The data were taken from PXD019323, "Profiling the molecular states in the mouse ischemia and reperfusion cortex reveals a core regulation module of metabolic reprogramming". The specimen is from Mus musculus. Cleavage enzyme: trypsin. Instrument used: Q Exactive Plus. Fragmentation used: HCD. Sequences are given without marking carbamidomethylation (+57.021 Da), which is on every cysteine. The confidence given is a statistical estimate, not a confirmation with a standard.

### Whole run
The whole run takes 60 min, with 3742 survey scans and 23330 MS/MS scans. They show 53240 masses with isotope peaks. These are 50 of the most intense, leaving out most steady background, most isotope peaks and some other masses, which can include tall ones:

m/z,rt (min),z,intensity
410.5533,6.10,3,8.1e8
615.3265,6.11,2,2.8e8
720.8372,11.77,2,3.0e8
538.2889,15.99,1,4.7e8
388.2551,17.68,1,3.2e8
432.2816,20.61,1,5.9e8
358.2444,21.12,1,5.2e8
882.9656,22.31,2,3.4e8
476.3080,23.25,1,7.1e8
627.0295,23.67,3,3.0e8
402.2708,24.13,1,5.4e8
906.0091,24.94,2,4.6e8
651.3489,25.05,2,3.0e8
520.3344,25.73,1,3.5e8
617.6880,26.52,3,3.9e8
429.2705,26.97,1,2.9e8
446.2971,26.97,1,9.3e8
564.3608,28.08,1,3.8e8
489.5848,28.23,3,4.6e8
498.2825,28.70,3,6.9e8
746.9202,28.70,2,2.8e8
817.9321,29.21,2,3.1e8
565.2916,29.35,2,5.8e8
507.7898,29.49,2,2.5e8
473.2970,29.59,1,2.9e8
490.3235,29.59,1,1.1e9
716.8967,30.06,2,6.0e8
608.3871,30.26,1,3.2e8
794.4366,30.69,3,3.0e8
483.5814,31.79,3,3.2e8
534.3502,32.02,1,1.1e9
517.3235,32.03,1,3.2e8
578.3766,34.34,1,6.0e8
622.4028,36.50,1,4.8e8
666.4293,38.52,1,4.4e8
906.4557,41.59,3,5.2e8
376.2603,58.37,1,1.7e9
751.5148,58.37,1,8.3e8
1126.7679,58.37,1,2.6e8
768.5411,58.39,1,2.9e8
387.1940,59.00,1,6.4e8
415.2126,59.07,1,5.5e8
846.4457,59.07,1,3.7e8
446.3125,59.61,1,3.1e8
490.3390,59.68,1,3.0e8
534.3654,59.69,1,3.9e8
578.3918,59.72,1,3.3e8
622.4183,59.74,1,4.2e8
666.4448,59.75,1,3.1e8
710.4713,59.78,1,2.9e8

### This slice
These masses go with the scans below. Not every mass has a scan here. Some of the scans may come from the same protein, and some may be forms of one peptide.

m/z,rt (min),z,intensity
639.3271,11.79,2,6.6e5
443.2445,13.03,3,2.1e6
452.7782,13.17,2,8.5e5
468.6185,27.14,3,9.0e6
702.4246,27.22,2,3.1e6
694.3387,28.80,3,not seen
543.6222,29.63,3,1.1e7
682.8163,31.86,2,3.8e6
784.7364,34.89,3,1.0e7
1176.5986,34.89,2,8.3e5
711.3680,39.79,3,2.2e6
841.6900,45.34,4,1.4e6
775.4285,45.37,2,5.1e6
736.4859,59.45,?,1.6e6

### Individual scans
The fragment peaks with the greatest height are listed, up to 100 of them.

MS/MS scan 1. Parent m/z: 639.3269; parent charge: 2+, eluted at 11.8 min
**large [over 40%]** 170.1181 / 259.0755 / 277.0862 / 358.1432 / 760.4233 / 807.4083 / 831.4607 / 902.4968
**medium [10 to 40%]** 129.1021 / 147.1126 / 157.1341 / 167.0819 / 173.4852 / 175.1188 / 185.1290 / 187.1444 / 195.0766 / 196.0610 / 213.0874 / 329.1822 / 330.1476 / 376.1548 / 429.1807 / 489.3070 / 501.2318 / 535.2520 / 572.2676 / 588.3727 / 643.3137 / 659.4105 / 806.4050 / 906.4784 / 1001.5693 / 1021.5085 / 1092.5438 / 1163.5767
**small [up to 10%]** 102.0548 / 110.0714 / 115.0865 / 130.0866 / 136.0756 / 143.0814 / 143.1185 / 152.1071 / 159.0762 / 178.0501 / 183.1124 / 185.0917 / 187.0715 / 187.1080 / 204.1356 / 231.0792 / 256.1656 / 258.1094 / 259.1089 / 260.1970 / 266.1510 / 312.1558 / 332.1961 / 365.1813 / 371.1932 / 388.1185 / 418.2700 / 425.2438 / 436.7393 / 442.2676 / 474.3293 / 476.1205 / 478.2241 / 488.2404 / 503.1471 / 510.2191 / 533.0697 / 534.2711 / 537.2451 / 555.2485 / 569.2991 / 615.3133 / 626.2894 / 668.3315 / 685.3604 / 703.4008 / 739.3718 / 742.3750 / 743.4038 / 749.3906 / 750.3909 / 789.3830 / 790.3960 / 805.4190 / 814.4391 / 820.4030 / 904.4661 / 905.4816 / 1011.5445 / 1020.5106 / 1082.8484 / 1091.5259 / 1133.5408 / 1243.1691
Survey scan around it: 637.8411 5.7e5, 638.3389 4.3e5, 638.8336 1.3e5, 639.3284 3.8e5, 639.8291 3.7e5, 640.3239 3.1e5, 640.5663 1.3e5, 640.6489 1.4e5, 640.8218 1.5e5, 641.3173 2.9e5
Best hit: EM(ox)VAAGDNK(hib)IK (90%)
Protein: Glutaminase kidney isoform, mitochondrial (Gls, D3Z7P3)
Fragment matches: 102.0548 is a1; 129.1021 is y1-H2O; 130.0866 is y1-NH3; 147.1126 is y1; 213.0874 is b2-CH4SO; 259.0755 is b2-H2O; 260.1970 is y2; 277.0862 is b2; 312.1558 is b3-CH4SO; 358.1432 is b3-H2O; 376.1548 is b3; 429.1807 is b4-H2O; 442.2676 is NK(hib)I internal; 474.3293 is y3; 501.2318 is GDNK(hib) internal; 588.3727 is y4; 703.4008 is y5; 760.4233 is y6; 814.4391 is y7-NH3; 831.4607 is y7; 902.4968 is y8; 1001.5693 is y9

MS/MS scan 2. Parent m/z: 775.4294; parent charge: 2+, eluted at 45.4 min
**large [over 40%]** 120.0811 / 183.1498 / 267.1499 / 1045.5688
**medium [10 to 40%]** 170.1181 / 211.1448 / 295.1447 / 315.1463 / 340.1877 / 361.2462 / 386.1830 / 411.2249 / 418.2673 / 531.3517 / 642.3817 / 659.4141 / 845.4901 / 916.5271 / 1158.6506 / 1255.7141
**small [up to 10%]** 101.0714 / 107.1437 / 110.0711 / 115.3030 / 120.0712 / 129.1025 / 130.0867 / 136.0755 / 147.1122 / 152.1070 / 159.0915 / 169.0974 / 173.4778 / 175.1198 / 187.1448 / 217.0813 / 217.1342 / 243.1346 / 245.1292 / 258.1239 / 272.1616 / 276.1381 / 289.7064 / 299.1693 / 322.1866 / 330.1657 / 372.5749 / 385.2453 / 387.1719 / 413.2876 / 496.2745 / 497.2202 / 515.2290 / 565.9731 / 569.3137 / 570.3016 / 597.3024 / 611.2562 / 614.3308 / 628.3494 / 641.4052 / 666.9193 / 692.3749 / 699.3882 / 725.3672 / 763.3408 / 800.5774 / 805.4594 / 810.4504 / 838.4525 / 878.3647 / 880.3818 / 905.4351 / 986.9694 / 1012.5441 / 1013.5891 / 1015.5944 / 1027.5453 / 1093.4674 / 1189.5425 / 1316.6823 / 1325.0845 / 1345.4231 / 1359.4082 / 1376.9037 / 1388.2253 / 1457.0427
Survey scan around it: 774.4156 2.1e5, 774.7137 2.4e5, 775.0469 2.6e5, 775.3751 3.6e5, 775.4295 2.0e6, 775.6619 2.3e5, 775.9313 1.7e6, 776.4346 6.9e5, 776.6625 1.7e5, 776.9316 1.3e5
Best hit: FFPLEAWQIGK(hib)K (90%)
Protein: D-dopachrome decarboxylase (Ddt, O35215)
Fragment matches: 101.0714 is immonium Q; 120.0811 is immonium F; 129.1025 is y1-H2O; 130.0867 is y1-NH3; 147.1122 is y1; 159.0915 is immonium W; 183.1498 is PL-CO internal; 211.1448 is PL internal; 217.1342 is FP-CO internal; 243.1346 is LE internal; 245.1292 is FP internal; 258.1239 is AW internal; 267.1499 is a2; 272.1616 is GK(hib) internal; 295.1447 is b2; 299.1693 is QIG internal; 315.1463 is WQ internal; 340.1877 is PLE internal; 361.2462 is y2; 385.2453 is IGK(hib) internal; 386.1830 is AWQ internal; 411.2249 is PLEA internal; 418.2673 is y3; 515.2290 is EAWQ internal; 531.3517 is y4; 597.3024 is PLEAW internal; 642.3817 is y5-NH3; 659.4141 is y5; 725.3672 is PLEAWQ internal; 845.4901 is y6; 916.5271 is y7; 1045.5688 is y8; 1158.6506 is y9; 1255.7141 is y10

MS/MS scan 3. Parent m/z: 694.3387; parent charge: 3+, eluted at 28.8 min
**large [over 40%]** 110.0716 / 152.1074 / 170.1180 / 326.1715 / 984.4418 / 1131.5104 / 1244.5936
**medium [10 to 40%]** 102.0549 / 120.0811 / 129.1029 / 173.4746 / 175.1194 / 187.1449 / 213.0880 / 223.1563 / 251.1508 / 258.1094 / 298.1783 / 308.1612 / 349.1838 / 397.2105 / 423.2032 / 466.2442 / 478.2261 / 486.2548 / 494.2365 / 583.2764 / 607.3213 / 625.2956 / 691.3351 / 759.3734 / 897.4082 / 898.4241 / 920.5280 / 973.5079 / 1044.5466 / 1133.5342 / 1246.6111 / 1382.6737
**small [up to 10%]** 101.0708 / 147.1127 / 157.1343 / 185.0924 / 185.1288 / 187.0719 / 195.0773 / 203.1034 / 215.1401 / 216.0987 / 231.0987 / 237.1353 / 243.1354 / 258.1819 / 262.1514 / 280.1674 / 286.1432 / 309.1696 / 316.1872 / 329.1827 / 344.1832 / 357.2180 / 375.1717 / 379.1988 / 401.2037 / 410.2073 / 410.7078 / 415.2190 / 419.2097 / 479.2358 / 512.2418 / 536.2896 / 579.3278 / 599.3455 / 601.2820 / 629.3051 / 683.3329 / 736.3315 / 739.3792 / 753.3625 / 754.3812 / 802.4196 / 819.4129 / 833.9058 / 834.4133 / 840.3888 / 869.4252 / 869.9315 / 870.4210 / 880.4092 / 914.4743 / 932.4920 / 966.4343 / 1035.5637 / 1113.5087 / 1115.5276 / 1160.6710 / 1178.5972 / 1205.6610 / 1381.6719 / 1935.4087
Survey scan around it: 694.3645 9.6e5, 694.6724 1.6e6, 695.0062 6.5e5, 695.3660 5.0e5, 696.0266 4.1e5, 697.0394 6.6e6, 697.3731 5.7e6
Best hit: EK(hib)ADAVHLFSGSQFESSR (90%)
Protein: Disintegrin and metalloproteinase domain-containing protein 22 (Adam22, Q9R1V6)
Fragment matches: 101.0708 is immonium Q; 102.0549 is a1; 110.0716 is immonium H; 120.0811 is immonium F; 175.1194 is y1; 187.0719 is AD internal; 216.0987 is SQ internal; 223.1563 is HL-CO internal; 237.1353 is VH internal; 251.1508 is HL internal; 258.1094 is ADA internal; 262.1514 is y2; 286.1432 is DAV internal; 316.1872 is a2; 326.1715 is b2-H2O; 344.1832 is b2; 349.1838 is y3; 397.2105 is b3-H2O; 401.2037 is K(hib)AD internal; 410.2073 is b7-H2O 2+; 415.2190 is b3; 419.2097 is b7 2+; 423.2032 is DAVH internal; 478.2261 is y4; 512.2418 is b4-H2O; 583.2764 is b5-H2O; 601.2820 is b5; 625.2956 is y5; 683.3329 is b6-NH3; 691.3351 is y12 2+; 736.3315 is y6-NH3; 753.3625 is y6; 833.9058 is y15 2+; 834.4133 is y15 2+ 13C; 840.3888 is y7; 869.4252 is y16 2+; 869.9315 is y16 2+ 13C; 897.4082 is y8; 932.4920 is b8-H2O; 966.4343 is y9-H2O; 984.4418 is y9; 1113.5087 is y10-H2O; 1131.5104 is y10; 1244.5936 is y11

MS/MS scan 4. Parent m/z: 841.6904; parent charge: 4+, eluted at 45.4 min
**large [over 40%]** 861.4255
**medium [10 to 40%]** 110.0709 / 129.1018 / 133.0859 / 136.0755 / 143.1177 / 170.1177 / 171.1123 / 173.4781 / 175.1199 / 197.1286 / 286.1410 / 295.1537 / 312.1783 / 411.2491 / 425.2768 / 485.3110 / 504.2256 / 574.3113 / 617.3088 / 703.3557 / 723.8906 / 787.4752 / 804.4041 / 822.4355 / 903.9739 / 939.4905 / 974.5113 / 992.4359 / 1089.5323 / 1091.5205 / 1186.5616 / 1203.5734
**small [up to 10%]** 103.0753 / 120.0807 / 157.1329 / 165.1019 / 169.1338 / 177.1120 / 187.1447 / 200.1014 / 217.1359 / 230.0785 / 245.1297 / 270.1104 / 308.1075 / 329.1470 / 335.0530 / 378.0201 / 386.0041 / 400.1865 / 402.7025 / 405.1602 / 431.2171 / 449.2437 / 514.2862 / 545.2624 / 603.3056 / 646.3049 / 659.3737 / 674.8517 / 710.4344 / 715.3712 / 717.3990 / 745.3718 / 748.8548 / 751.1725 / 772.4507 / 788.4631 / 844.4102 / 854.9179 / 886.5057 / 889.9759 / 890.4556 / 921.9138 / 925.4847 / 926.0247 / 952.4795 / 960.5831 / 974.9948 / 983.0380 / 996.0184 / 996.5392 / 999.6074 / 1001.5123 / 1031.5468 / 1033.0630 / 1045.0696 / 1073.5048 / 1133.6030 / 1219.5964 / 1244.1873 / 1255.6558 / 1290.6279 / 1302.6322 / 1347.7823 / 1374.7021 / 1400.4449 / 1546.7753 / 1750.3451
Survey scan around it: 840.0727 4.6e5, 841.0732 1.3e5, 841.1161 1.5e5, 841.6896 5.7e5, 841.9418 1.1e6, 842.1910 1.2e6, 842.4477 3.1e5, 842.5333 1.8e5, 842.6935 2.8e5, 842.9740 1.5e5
Best hit: VPFCLQSCVKPLK(hib)YAIAVNDLGTEYVHR (85%)
Protein: Glutaminase kidney isoform, mitochondrial (Gls, D3Z7P3)
Fragment matches: 110.0709 is immonium H; 120.0807 is immonium F; 136.0755 is immonium Y; 143.1177 is AV-CO internal; 169.1338 is a2; 171.1123 is AV internal; 175.1199 is y1; 197.1286 is b2; 217.1359 is PF-CO internal; 230.0785 is ND internal; 245.1297 is PF internal; 286.1410 is DLG internal; 295.1537 is y2-NH3; 308.1075 is FC internal; 312.1783 is y2; 329.1470 is VND internal; 400.1865 is AVND internal; 402.7025 is y6 2+; 405.1602 is PFC internal; 411.2491 is y3; 425.2768 is PLK(hib) internal; 431.2171 is y7 2+; 449.2437 is K(hib)YA internal; 504.2256 is b4; 545.2624 is y9 2+; 574.3113 is y4; 617.3088 is b5; 646.3049 is PFCLQ internal; 659.3737 is PLK(hib)YA internal; 703.3557 is y5; 715.3712 is b12 2+; 745.3718 is b6; 804.4041 is y6; 822.4355 is b13 2+; 844.4102 is y7-NH3; 861.4255 is y7; 903.9739 is b14 2+; 939.4905 is b15 2+; 974.5113 is y8; 992.4359 is b8; 996.0184 is b16 2+; 1031.5468 is b17 2+; 1073.5048 is b9-H2O; 1089.5323 is y9; 1091.5205 is b9; 1186.5616 is y10-NH3; 1203.5734 is y10; 1219.5964 is b10; 1302.6322 is y11

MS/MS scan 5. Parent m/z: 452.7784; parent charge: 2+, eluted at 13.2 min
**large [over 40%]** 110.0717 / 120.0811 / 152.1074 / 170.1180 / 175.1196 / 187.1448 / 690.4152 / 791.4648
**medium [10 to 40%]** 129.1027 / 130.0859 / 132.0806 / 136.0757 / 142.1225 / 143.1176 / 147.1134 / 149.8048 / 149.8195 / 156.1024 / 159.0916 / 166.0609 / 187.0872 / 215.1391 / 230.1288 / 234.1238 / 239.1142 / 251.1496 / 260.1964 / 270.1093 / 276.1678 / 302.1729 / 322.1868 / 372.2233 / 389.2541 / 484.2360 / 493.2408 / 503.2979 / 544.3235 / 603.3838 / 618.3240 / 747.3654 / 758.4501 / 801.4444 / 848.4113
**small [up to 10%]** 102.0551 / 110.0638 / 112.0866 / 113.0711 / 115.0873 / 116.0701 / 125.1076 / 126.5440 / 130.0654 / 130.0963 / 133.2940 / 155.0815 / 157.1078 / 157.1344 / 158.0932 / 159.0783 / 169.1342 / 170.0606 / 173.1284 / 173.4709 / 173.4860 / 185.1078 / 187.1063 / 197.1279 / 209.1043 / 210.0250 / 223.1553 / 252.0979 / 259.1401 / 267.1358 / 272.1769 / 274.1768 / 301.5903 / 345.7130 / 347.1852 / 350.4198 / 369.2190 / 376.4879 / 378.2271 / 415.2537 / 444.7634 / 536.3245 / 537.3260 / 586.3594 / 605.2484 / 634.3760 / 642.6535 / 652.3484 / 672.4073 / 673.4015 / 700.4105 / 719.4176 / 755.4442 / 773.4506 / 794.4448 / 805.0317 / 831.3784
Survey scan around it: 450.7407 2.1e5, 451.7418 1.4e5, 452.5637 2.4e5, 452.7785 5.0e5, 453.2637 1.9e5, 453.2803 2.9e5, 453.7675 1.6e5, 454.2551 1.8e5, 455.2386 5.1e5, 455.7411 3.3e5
Best hit: LTSK(hib)LTR (90%)
Protein: MAP/microtubule affinity-regulating kinase 3 (Mark3, Q03141) (or a close relative)
Fragment matches: 112.0866 is immonium R-NH3; 157.1078 is y1-H2O; 158.0932 is y1-NH3; 175.1196 is y1; 187.1448 is a2; 197.1279 is b2-H2O; 215.1391 is b2; 259.1401 is y2-NH3; 274.1768 is a3; 276.1678 is y2; 302.1729 is b3; 345.7130 is y5 2+; 372.2233 is y3-NH3; 389.2541 is y3; 415.2537 is SK(hib)L internal; 586.3594 is y4-NH3; 603.3838 is y4; 672.4073 is y5-H2O; 690.4152 is y5; 773.4506 is y6-H2O; 791.4648 is y6

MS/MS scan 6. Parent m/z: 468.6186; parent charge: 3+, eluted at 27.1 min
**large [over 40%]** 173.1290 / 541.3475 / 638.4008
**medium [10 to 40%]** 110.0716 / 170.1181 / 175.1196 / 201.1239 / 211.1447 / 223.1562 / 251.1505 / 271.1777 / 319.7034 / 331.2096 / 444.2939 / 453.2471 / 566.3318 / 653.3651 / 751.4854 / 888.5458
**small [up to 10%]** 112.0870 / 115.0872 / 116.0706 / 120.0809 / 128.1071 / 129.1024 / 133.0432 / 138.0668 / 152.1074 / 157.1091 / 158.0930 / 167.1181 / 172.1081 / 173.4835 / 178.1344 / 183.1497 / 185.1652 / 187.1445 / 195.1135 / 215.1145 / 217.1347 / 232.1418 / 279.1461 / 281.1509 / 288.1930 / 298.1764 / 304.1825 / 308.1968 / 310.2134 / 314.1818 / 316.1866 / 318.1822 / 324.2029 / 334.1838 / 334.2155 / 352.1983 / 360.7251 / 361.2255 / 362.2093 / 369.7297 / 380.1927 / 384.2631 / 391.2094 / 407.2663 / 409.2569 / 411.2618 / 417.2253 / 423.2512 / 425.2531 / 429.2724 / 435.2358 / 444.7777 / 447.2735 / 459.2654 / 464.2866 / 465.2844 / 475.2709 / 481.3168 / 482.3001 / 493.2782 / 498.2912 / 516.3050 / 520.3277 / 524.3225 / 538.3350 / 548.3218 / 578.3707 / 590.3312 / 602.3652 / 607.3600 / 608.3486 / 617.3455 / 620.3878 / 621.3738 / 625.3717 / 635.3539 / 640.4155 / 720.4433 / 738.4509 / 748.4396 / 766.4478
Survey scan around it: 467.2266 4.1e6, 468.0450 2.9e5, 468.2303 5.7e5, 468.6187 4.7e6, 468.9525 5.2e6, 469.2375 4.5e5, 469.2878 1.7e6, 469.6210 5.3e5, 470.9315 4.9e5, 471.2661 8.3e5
Best hit: SLTK(hib)HLPPLVGR (90%)
Protein: Sideroflexin-3 (Sfxn3, Q91V61)
Fragment matches: 110.0716 is immonium H; 112.0870 is immonium R-NH3; 157.1091 is y1-H2O; 158.0930 is y1-NH3; 167.1181 is PP-CO internal; 173.1290 is a2; 175.1196 is y1; 183.1497 is LP-CO internal; 195.1135 is PP internal; 201.1239 is b2; 211.1447 is LP internal; 215.1145 is y2-NH3; 223.1562 is HL-CO internal; 232.1418 is y2; 251.1505 is HL internal; 271.1777 is y5 2+; 288.1930 is TK(hib)-CO internal; 298.1764 is TK(hib)-H2O internal; 308.1968 is LPP internal; 310.2134 is PLV internal; 314.1818 is y3-NH3; 316.1866 is TK(hib) internal; 318.1822 is b5-H2O 2+; 319.7034 is y6 2+; 324.2029 is K(hib)H-CO internal; 331.2096 is y3; 352.1983 is K(hib)H internal; 407.2663 is PPLV internal; 411.2618 is LTK(hib)-H2O internal; 423.2512 is b7-H2O 2+; 429.2724 is LTK(hib) internal; 435.2358 is TK(hib)H-H2O internal; 444.2939 is y4; 444.7777 is y8 2+; 453.2471 is TK(hib)H internal; 464.2866 is PPLVG internal; 465.2844 is K(hib)HL internal; 498.2912 is b4-H2O; 516.3050 is b4; 524.3225 is y5-NH3; 541.3475 is y5; 566.3318 is LTK(hib)H internal; 602.3652 is y10 2+; 621.3738 is y6-NH3; 625.3717 is a5; 635.3539 is b5-H2O; 638.4008 is y6; 653.3651 is b5; 738.4509 is a6; 748.4396 is b6-H2O; 751.4854 is y7; 766.4478 is b6; 888.5458 is y8

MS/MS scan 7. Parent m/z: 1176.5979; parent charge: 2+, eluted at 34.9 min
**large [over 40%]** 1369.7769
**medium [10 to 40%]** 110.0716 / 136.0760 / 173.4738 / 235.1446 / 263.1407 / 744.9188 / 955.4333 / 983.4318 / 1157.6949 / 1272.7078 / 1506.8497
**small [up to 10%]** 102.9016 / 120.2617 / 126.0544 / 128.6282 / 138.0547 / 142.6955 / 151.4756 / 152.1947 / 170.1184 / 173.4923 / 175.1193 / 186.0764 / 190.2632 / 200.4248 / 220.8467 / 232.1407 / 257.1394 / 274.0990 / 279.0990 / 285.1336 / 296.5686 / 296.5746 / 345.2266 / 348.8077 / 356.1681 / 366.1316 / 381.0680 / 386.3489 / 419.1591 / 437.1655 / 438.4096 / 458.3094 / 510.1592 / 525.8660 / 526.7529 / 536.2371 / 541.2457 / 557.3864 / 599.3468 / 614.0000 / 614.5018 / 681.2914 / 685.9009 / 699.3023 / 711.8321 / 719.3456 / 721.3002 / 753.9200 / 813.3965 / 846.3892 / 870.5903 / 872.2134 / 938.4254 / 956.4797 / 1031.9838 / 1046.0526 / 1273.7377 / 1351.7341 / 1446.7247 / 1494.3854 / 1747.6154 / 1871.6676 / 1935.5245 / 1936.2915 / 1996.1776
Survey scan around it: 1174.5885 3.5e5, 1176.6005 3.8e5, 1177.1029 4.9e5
Best hit: YVYDSAFHPDTGEK(hib)VVLIGR (90%)
Protein: Sideroflexin-3 (Sfxn3, Q91V61)
Fragment matches: 110.0716 is immonium H; 136.0760 is immonium Y; 175.1193 is y1; 232.1407 is y2; 235.1446 is a2; 257.1394 is FH-CO internal; 263.1407 is b2; 279.0990 is YD internal; 285.1336 is FH internal; 345.2266 is y3; 366.1316 is YDS internal; 458.3094 is y4; 557.3864 is y5; 681.2914 is b6-H2O; 699.3023 is b6; 744.9188 is y13-H2O 2+; 753.9200 is y13 2+; 870.5903 is y7; 955.4333 is a8; 983.4318 is b8; 1157.6949 is y10; 1272.7078 is y11; 1369.7769 is y12; 1506.8497 is y13

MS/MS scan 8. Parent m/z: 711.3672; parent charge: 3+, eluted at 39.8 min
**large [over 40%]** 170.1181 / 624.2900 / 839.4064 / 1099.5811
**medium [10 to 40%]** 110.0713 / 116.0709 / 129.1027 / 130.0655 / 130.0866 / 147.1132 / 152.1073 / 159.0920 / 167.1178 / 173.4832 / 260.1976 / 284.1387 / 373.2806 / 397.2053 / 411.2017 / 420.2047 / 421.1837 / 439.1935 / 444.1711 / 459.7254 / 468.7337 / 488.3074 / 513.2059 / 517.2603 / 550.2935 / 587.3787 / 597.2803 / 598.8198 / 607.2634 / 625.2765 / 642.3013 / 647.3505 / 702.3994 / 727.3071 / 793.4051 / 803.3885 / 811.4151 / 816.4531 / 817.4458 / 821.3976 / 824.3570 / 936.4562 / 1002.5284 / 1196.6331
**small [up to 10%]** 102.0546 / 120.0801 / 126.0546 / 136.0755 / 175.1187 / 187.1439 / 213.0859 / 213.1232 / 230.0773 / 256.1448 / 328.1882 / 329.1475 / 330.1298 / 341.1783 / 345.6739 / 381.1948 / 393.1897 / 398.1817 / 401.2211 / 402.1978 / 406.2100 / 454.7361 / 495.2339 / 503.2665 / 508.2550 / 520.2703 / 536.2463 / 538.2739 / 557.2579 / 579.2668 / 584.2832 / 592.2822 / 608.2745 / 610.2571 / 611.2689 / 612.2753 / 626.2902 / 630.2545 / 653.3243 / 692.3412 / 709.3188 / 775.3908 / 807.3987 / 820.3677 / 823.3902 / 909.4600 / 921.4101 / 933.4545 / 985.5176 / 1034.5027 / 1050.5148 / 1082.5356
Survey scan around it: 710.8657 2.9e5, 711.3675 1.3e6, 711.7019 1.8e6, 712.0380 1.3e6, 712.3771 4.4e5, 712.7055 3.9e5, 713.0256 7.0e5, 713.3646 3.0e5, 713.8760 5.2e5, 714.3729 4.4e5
Best hit: ETAHWK(hib)PPPWNDVDILK (90%)
Protein: NADH dehydrogenase [ubiquinone] iron-sulfur protein 2, mitochondrial (Ndufs2, Q91WD5)
Fragment matches: 102.0546 is a1; 110.0713 is immonium H; 129.1027 is y1-H2O; 130.0866 is y1-NH3; 147.1132 is y1; 159.0920 is immonium W; 187.1439 is y3 2+; 213.0859 is b2-H2O; 230.0773 is ND internal; 256.1448 is PW-CO internal; 260.1976 is y2; 284.1387 is PW internal; 328.1882 is VDI internal; 329.1475 is NDV internal; 330.1298 is DVD internal; 373.2806 is y3; 381.1948 is PPW internal; 398.1817 is PWN internal; 401.2211 is WK(hib) internal; 411.2017 is b6-H2O 2+; 420.2047 is b6 2+; 421.1837 is b4-H2O; 439.1935 is b4; 444.1711 is NDVD internal; 459.7254 is b7-H2O 2+; 468.7337 is b7 2+; 488.3074 is y4; 495.2339 is PPWN internal; 508.2550 is b8-H2O 2+; 517.2603 is b8 2+; 550.2935 is y9 2+; 587.3787 is y5; 597.2803 is a5; 598.8198 is y10 2+; 607.2634 is b5-H2O; 612.2753 is PWNDV internal; 625.2765 is b5; 647.3505 is y11 2+; 702.3994 is y6; 727.3071 is PWNDVD internal; 811.4151 is a6; 816.4531 is y7; 821.3976 is b6-H2O; 839.4064 is b6; 936.4562 is b7; 1002.5284 is y8; 1099.5811 is y9; 1196.6331 is y10

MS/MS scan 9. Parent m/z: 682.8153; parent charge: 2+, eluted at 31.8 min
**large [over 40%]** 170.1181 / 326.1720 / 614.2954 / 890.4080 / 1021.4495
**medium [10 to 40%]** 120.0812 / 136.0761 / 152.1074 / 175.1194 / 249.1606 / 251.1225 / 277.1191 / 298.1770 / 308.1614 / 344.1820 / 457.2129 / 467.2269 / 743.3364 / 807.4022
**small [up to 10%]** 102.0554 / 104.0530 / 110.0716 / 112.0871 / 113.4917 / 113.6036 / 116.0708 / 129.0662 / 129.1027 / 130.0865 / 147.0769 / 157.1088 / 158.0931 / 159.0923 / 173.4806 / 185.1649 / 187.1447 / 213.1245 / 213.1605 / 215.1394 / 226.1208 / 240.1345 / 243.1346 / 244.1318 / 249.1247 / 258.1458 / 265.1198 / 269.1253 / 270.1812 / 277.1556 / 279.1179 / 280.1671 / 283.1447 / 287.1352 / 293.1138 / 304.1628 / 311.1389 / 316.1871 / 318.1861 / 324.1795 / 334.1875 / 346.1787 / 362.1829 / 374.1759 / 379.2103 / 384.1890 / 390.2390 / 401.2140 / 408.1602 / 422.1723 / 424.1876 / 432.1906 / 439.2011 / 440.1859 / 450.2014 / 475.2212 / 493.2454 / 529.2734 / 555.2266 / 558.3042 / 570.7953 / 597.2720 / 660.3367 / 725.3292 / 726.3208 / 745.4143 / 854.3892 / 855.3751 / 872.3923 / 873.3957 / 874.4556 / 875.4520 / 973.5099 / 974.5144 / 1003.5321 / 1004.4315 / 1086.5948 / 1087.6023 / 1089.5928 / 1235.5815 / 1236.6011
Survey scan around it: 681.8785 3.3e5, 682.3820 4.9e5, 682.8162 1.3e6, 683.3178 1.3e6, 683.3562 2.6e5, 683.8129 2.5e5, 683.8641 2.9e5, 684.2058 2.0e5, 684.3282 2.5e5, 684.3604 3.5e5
Best hit: EK(hib)MFEFYER (90%)
Protein: NADH dehydrogenase [ubiquinone] iron-sulfur protein 2, mitochondrial (Ndufs2, Q91WD5)
Fragment matches: 102.0554 is a1; 104.0530 is immonium M; 112.0871 is immonium R-NH3; 120.0812 is immonium F; 136.0761 is immonium Y; 157.1088 is y1-H2O; 158.0931 is y1-NH3; 175.1194 is y1; 249.1247 is FE-CO internal; 251.1225 is MF-CO internal; 265.1198 is YE-CO internal; 277.1191 is FE internal; 279.1179 is MF internal; 283.1447 is FY-CO internal; 287.1352 is y2-NH3; 293.1138 is YE internal; 304.1628 is y2; 311.1389 is FY internal; 316.1871 is a2; 318.1861 is K(hib)M-CO internal; 326.1720 is b2-H2O; 344.1820 is b2; 346.1787 is K(hib)M internal; 408.1602 is MFE internal; 422.1723 is EFY-H2O internal; 424.1876 is FEF internal; 440.1859 is EFY internal; 450.2014 is y3-NH3; 457.2129 is b3-H2O; 467.2269 is y3; 475.2212 is b3; 555.2266 is MFEF internal; 597.2720 is y4-NH3; 614.2954 is y4; 725.3292 is y5-H2O; 743.3364 is y5; 872.3923 is y6-H2O; 890.4080 is y6; 1004.4315 is y7-NH3; 1021.4495 is y7; 1235.5815 is y8

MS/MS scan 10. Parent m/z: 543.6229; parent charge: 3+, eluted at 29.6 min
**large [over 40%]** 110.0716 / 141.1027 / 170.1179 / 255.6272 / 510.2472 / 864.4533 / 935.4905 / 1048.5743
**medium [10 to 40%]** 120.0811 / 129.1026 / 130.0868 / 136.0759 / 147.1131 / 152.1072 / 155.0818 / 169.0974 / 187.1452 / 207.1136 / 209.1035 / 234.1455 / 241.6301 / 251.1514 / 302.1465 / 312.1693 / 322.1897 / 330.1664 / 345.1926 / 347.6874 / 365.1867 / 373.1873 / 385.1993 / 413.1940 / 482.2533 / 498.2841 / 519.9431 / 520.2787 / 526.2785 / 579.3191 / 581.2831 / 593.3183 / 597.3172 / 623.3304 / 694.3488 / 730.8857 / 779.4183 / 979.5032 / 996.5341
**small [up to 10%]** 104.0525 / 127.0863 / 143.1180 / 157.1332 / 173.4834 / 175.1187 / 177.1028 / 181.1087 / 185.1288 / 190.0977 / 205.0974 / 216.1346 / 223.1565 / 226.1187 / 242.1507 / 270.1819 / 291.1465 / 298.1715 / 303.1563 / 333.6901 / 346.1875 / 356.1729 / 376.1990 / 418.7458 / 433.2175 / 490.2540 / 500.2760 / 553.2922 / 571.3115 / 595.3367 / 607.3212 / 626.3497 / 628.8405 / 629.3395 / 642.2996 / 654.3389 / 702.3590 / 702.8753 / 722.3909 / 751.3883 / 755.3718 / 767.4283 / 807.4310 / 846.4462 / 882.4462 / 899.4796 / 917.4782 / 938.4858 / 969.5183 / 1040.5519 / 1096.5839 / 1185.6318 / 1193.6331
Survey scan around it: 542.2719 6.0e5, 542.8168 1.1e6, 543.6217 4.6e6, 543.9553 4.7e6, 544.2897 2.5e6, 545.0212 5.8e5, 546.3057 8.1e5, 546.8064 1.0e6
Best hit: APGFAHLAGLDK(hib)MSK (90%)
Protein: NADH dehydrogenase [ubiquinone] iron-sulfur protein 2, mitochondrial (Ndufs2, Q91WD5)
Fragment matches: 104.0525 is immonium M; 110.0716 is immonium H; 120.0811 is immonium F; 127.0863 is PG-CO internal; 129.1026 is y1-H2O; 130.0868 is y1-NH3; 141.1027 is a2; 147.1131 is y1; 155.0818 is PG internal; 157.1332 is LA-CO internal; 169.0974 is b2; 177.1028 is GF-CO internal; 181.1087 is AH-CO internal; 185.1288 is LA internal; 205.0974 is GF internal; 209.1035 is AH internal; 216.1346 is y2-H2O; 223.1565 is HL-CO internal; 226.1187 is b3; 234.1455 is y2; 242.1507 is LAG internal; 251.1514 is HL internal; 291.1465 is b6 2+; 322.1897 is AHL internal; 330.1664 is DK(hib) internal; 345.1926 is a4; 347.6874 is b7 2+; 356.1729 is FAH internal; 365.1867 is y3; 373.1873 is b4; 413.1940 is GFAH internal; 500.2760 is GLDK(hib) internal; 510.2472 is PGFAH internal; 519.9431 is y14 3+; 520.2787 is y14 3+ 13C; 553.2922 is a6; 579.3191 is y4; 581.2831 is b6; 593.3183 is y10 2+; 623.3304 is PGFAHL internal; 628.8405 is y11 2+; 629.3395 is y11 2+ 13C; 694.3488 is y5; 730.8857 is y13 2+; 779.4183 is y14 2+; 807.4310 is y6; 846.4462 is y7-H2O; 864.4533 is y7; 917.4782 is y8-H2O; 935.4905 is y8; 1048.5743 is y9; 1185.6318 is y10

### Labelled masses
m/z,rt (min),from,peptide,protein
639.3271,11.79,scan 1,EM(ox)VAAGDNK(hib)IK,Gls
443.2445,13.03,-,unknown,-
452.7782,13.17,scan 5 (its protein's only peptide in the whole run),LTSK(hib)LTR,Mark3 (or a close relative) (rests on one peptide)
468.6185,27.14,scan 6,SLTK(hib)HLPPLVGR,Sfxn3
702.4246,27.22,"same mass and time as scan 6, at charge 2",SLTK(hib)HLPPLVGR,Sfxn3
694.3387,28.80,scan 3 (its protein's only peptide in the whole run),EK(hib)ADAVHLFSGSQFESSR,Adam22 (rests on one peptide)
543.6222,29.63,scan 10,APGFAHLAGLDK(hib)MSK,Ndufs2
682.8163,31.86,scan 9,EK(hib)MFEFYER,Ndufs2
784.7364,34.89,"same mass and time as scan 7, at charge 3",YVYDSAFHPDTGEK(hib)VVLIGR,Sfxn3
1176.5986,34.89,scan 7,YVYDSAFHPDTGEK(hib)VVLIGR,Sfxn3
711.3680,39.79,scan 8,ETAHWK(hib)PPPWNDVDILK,Ndufs2
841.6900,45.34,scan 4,VPFCLQSCVKPLK(hib)YAIAVNDLGTEYVHR,Gls
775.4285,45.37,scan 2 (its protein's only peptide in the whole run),FFPLEAWQIGK(hib)K,Ddt (rests on one peptide)
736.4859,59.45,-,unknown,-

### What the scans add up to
- Scans 1 and 4: 2 peptides of Glutaminase kidney isoform, mitochondrial (Gls, D3Z7P3). These scans cover residues 127-137 and 285-312 of its 674 residues.
- Scans 6 and 7: 2 peptides of Sideroflexin-3 (Sfxn3, Q91V61). These scans cover residues 72-91 and 166-177 of its 321 residues.
- Scans 8, 9 and 10: 3 peptides of NADH dehydrogenase [ubiquinone] iron-sulfur protein 2, mitochondrial (Ndufs2, Q91WD5). These scans cover residues 57-73, 208-216 and 426-440 of its 463 residues.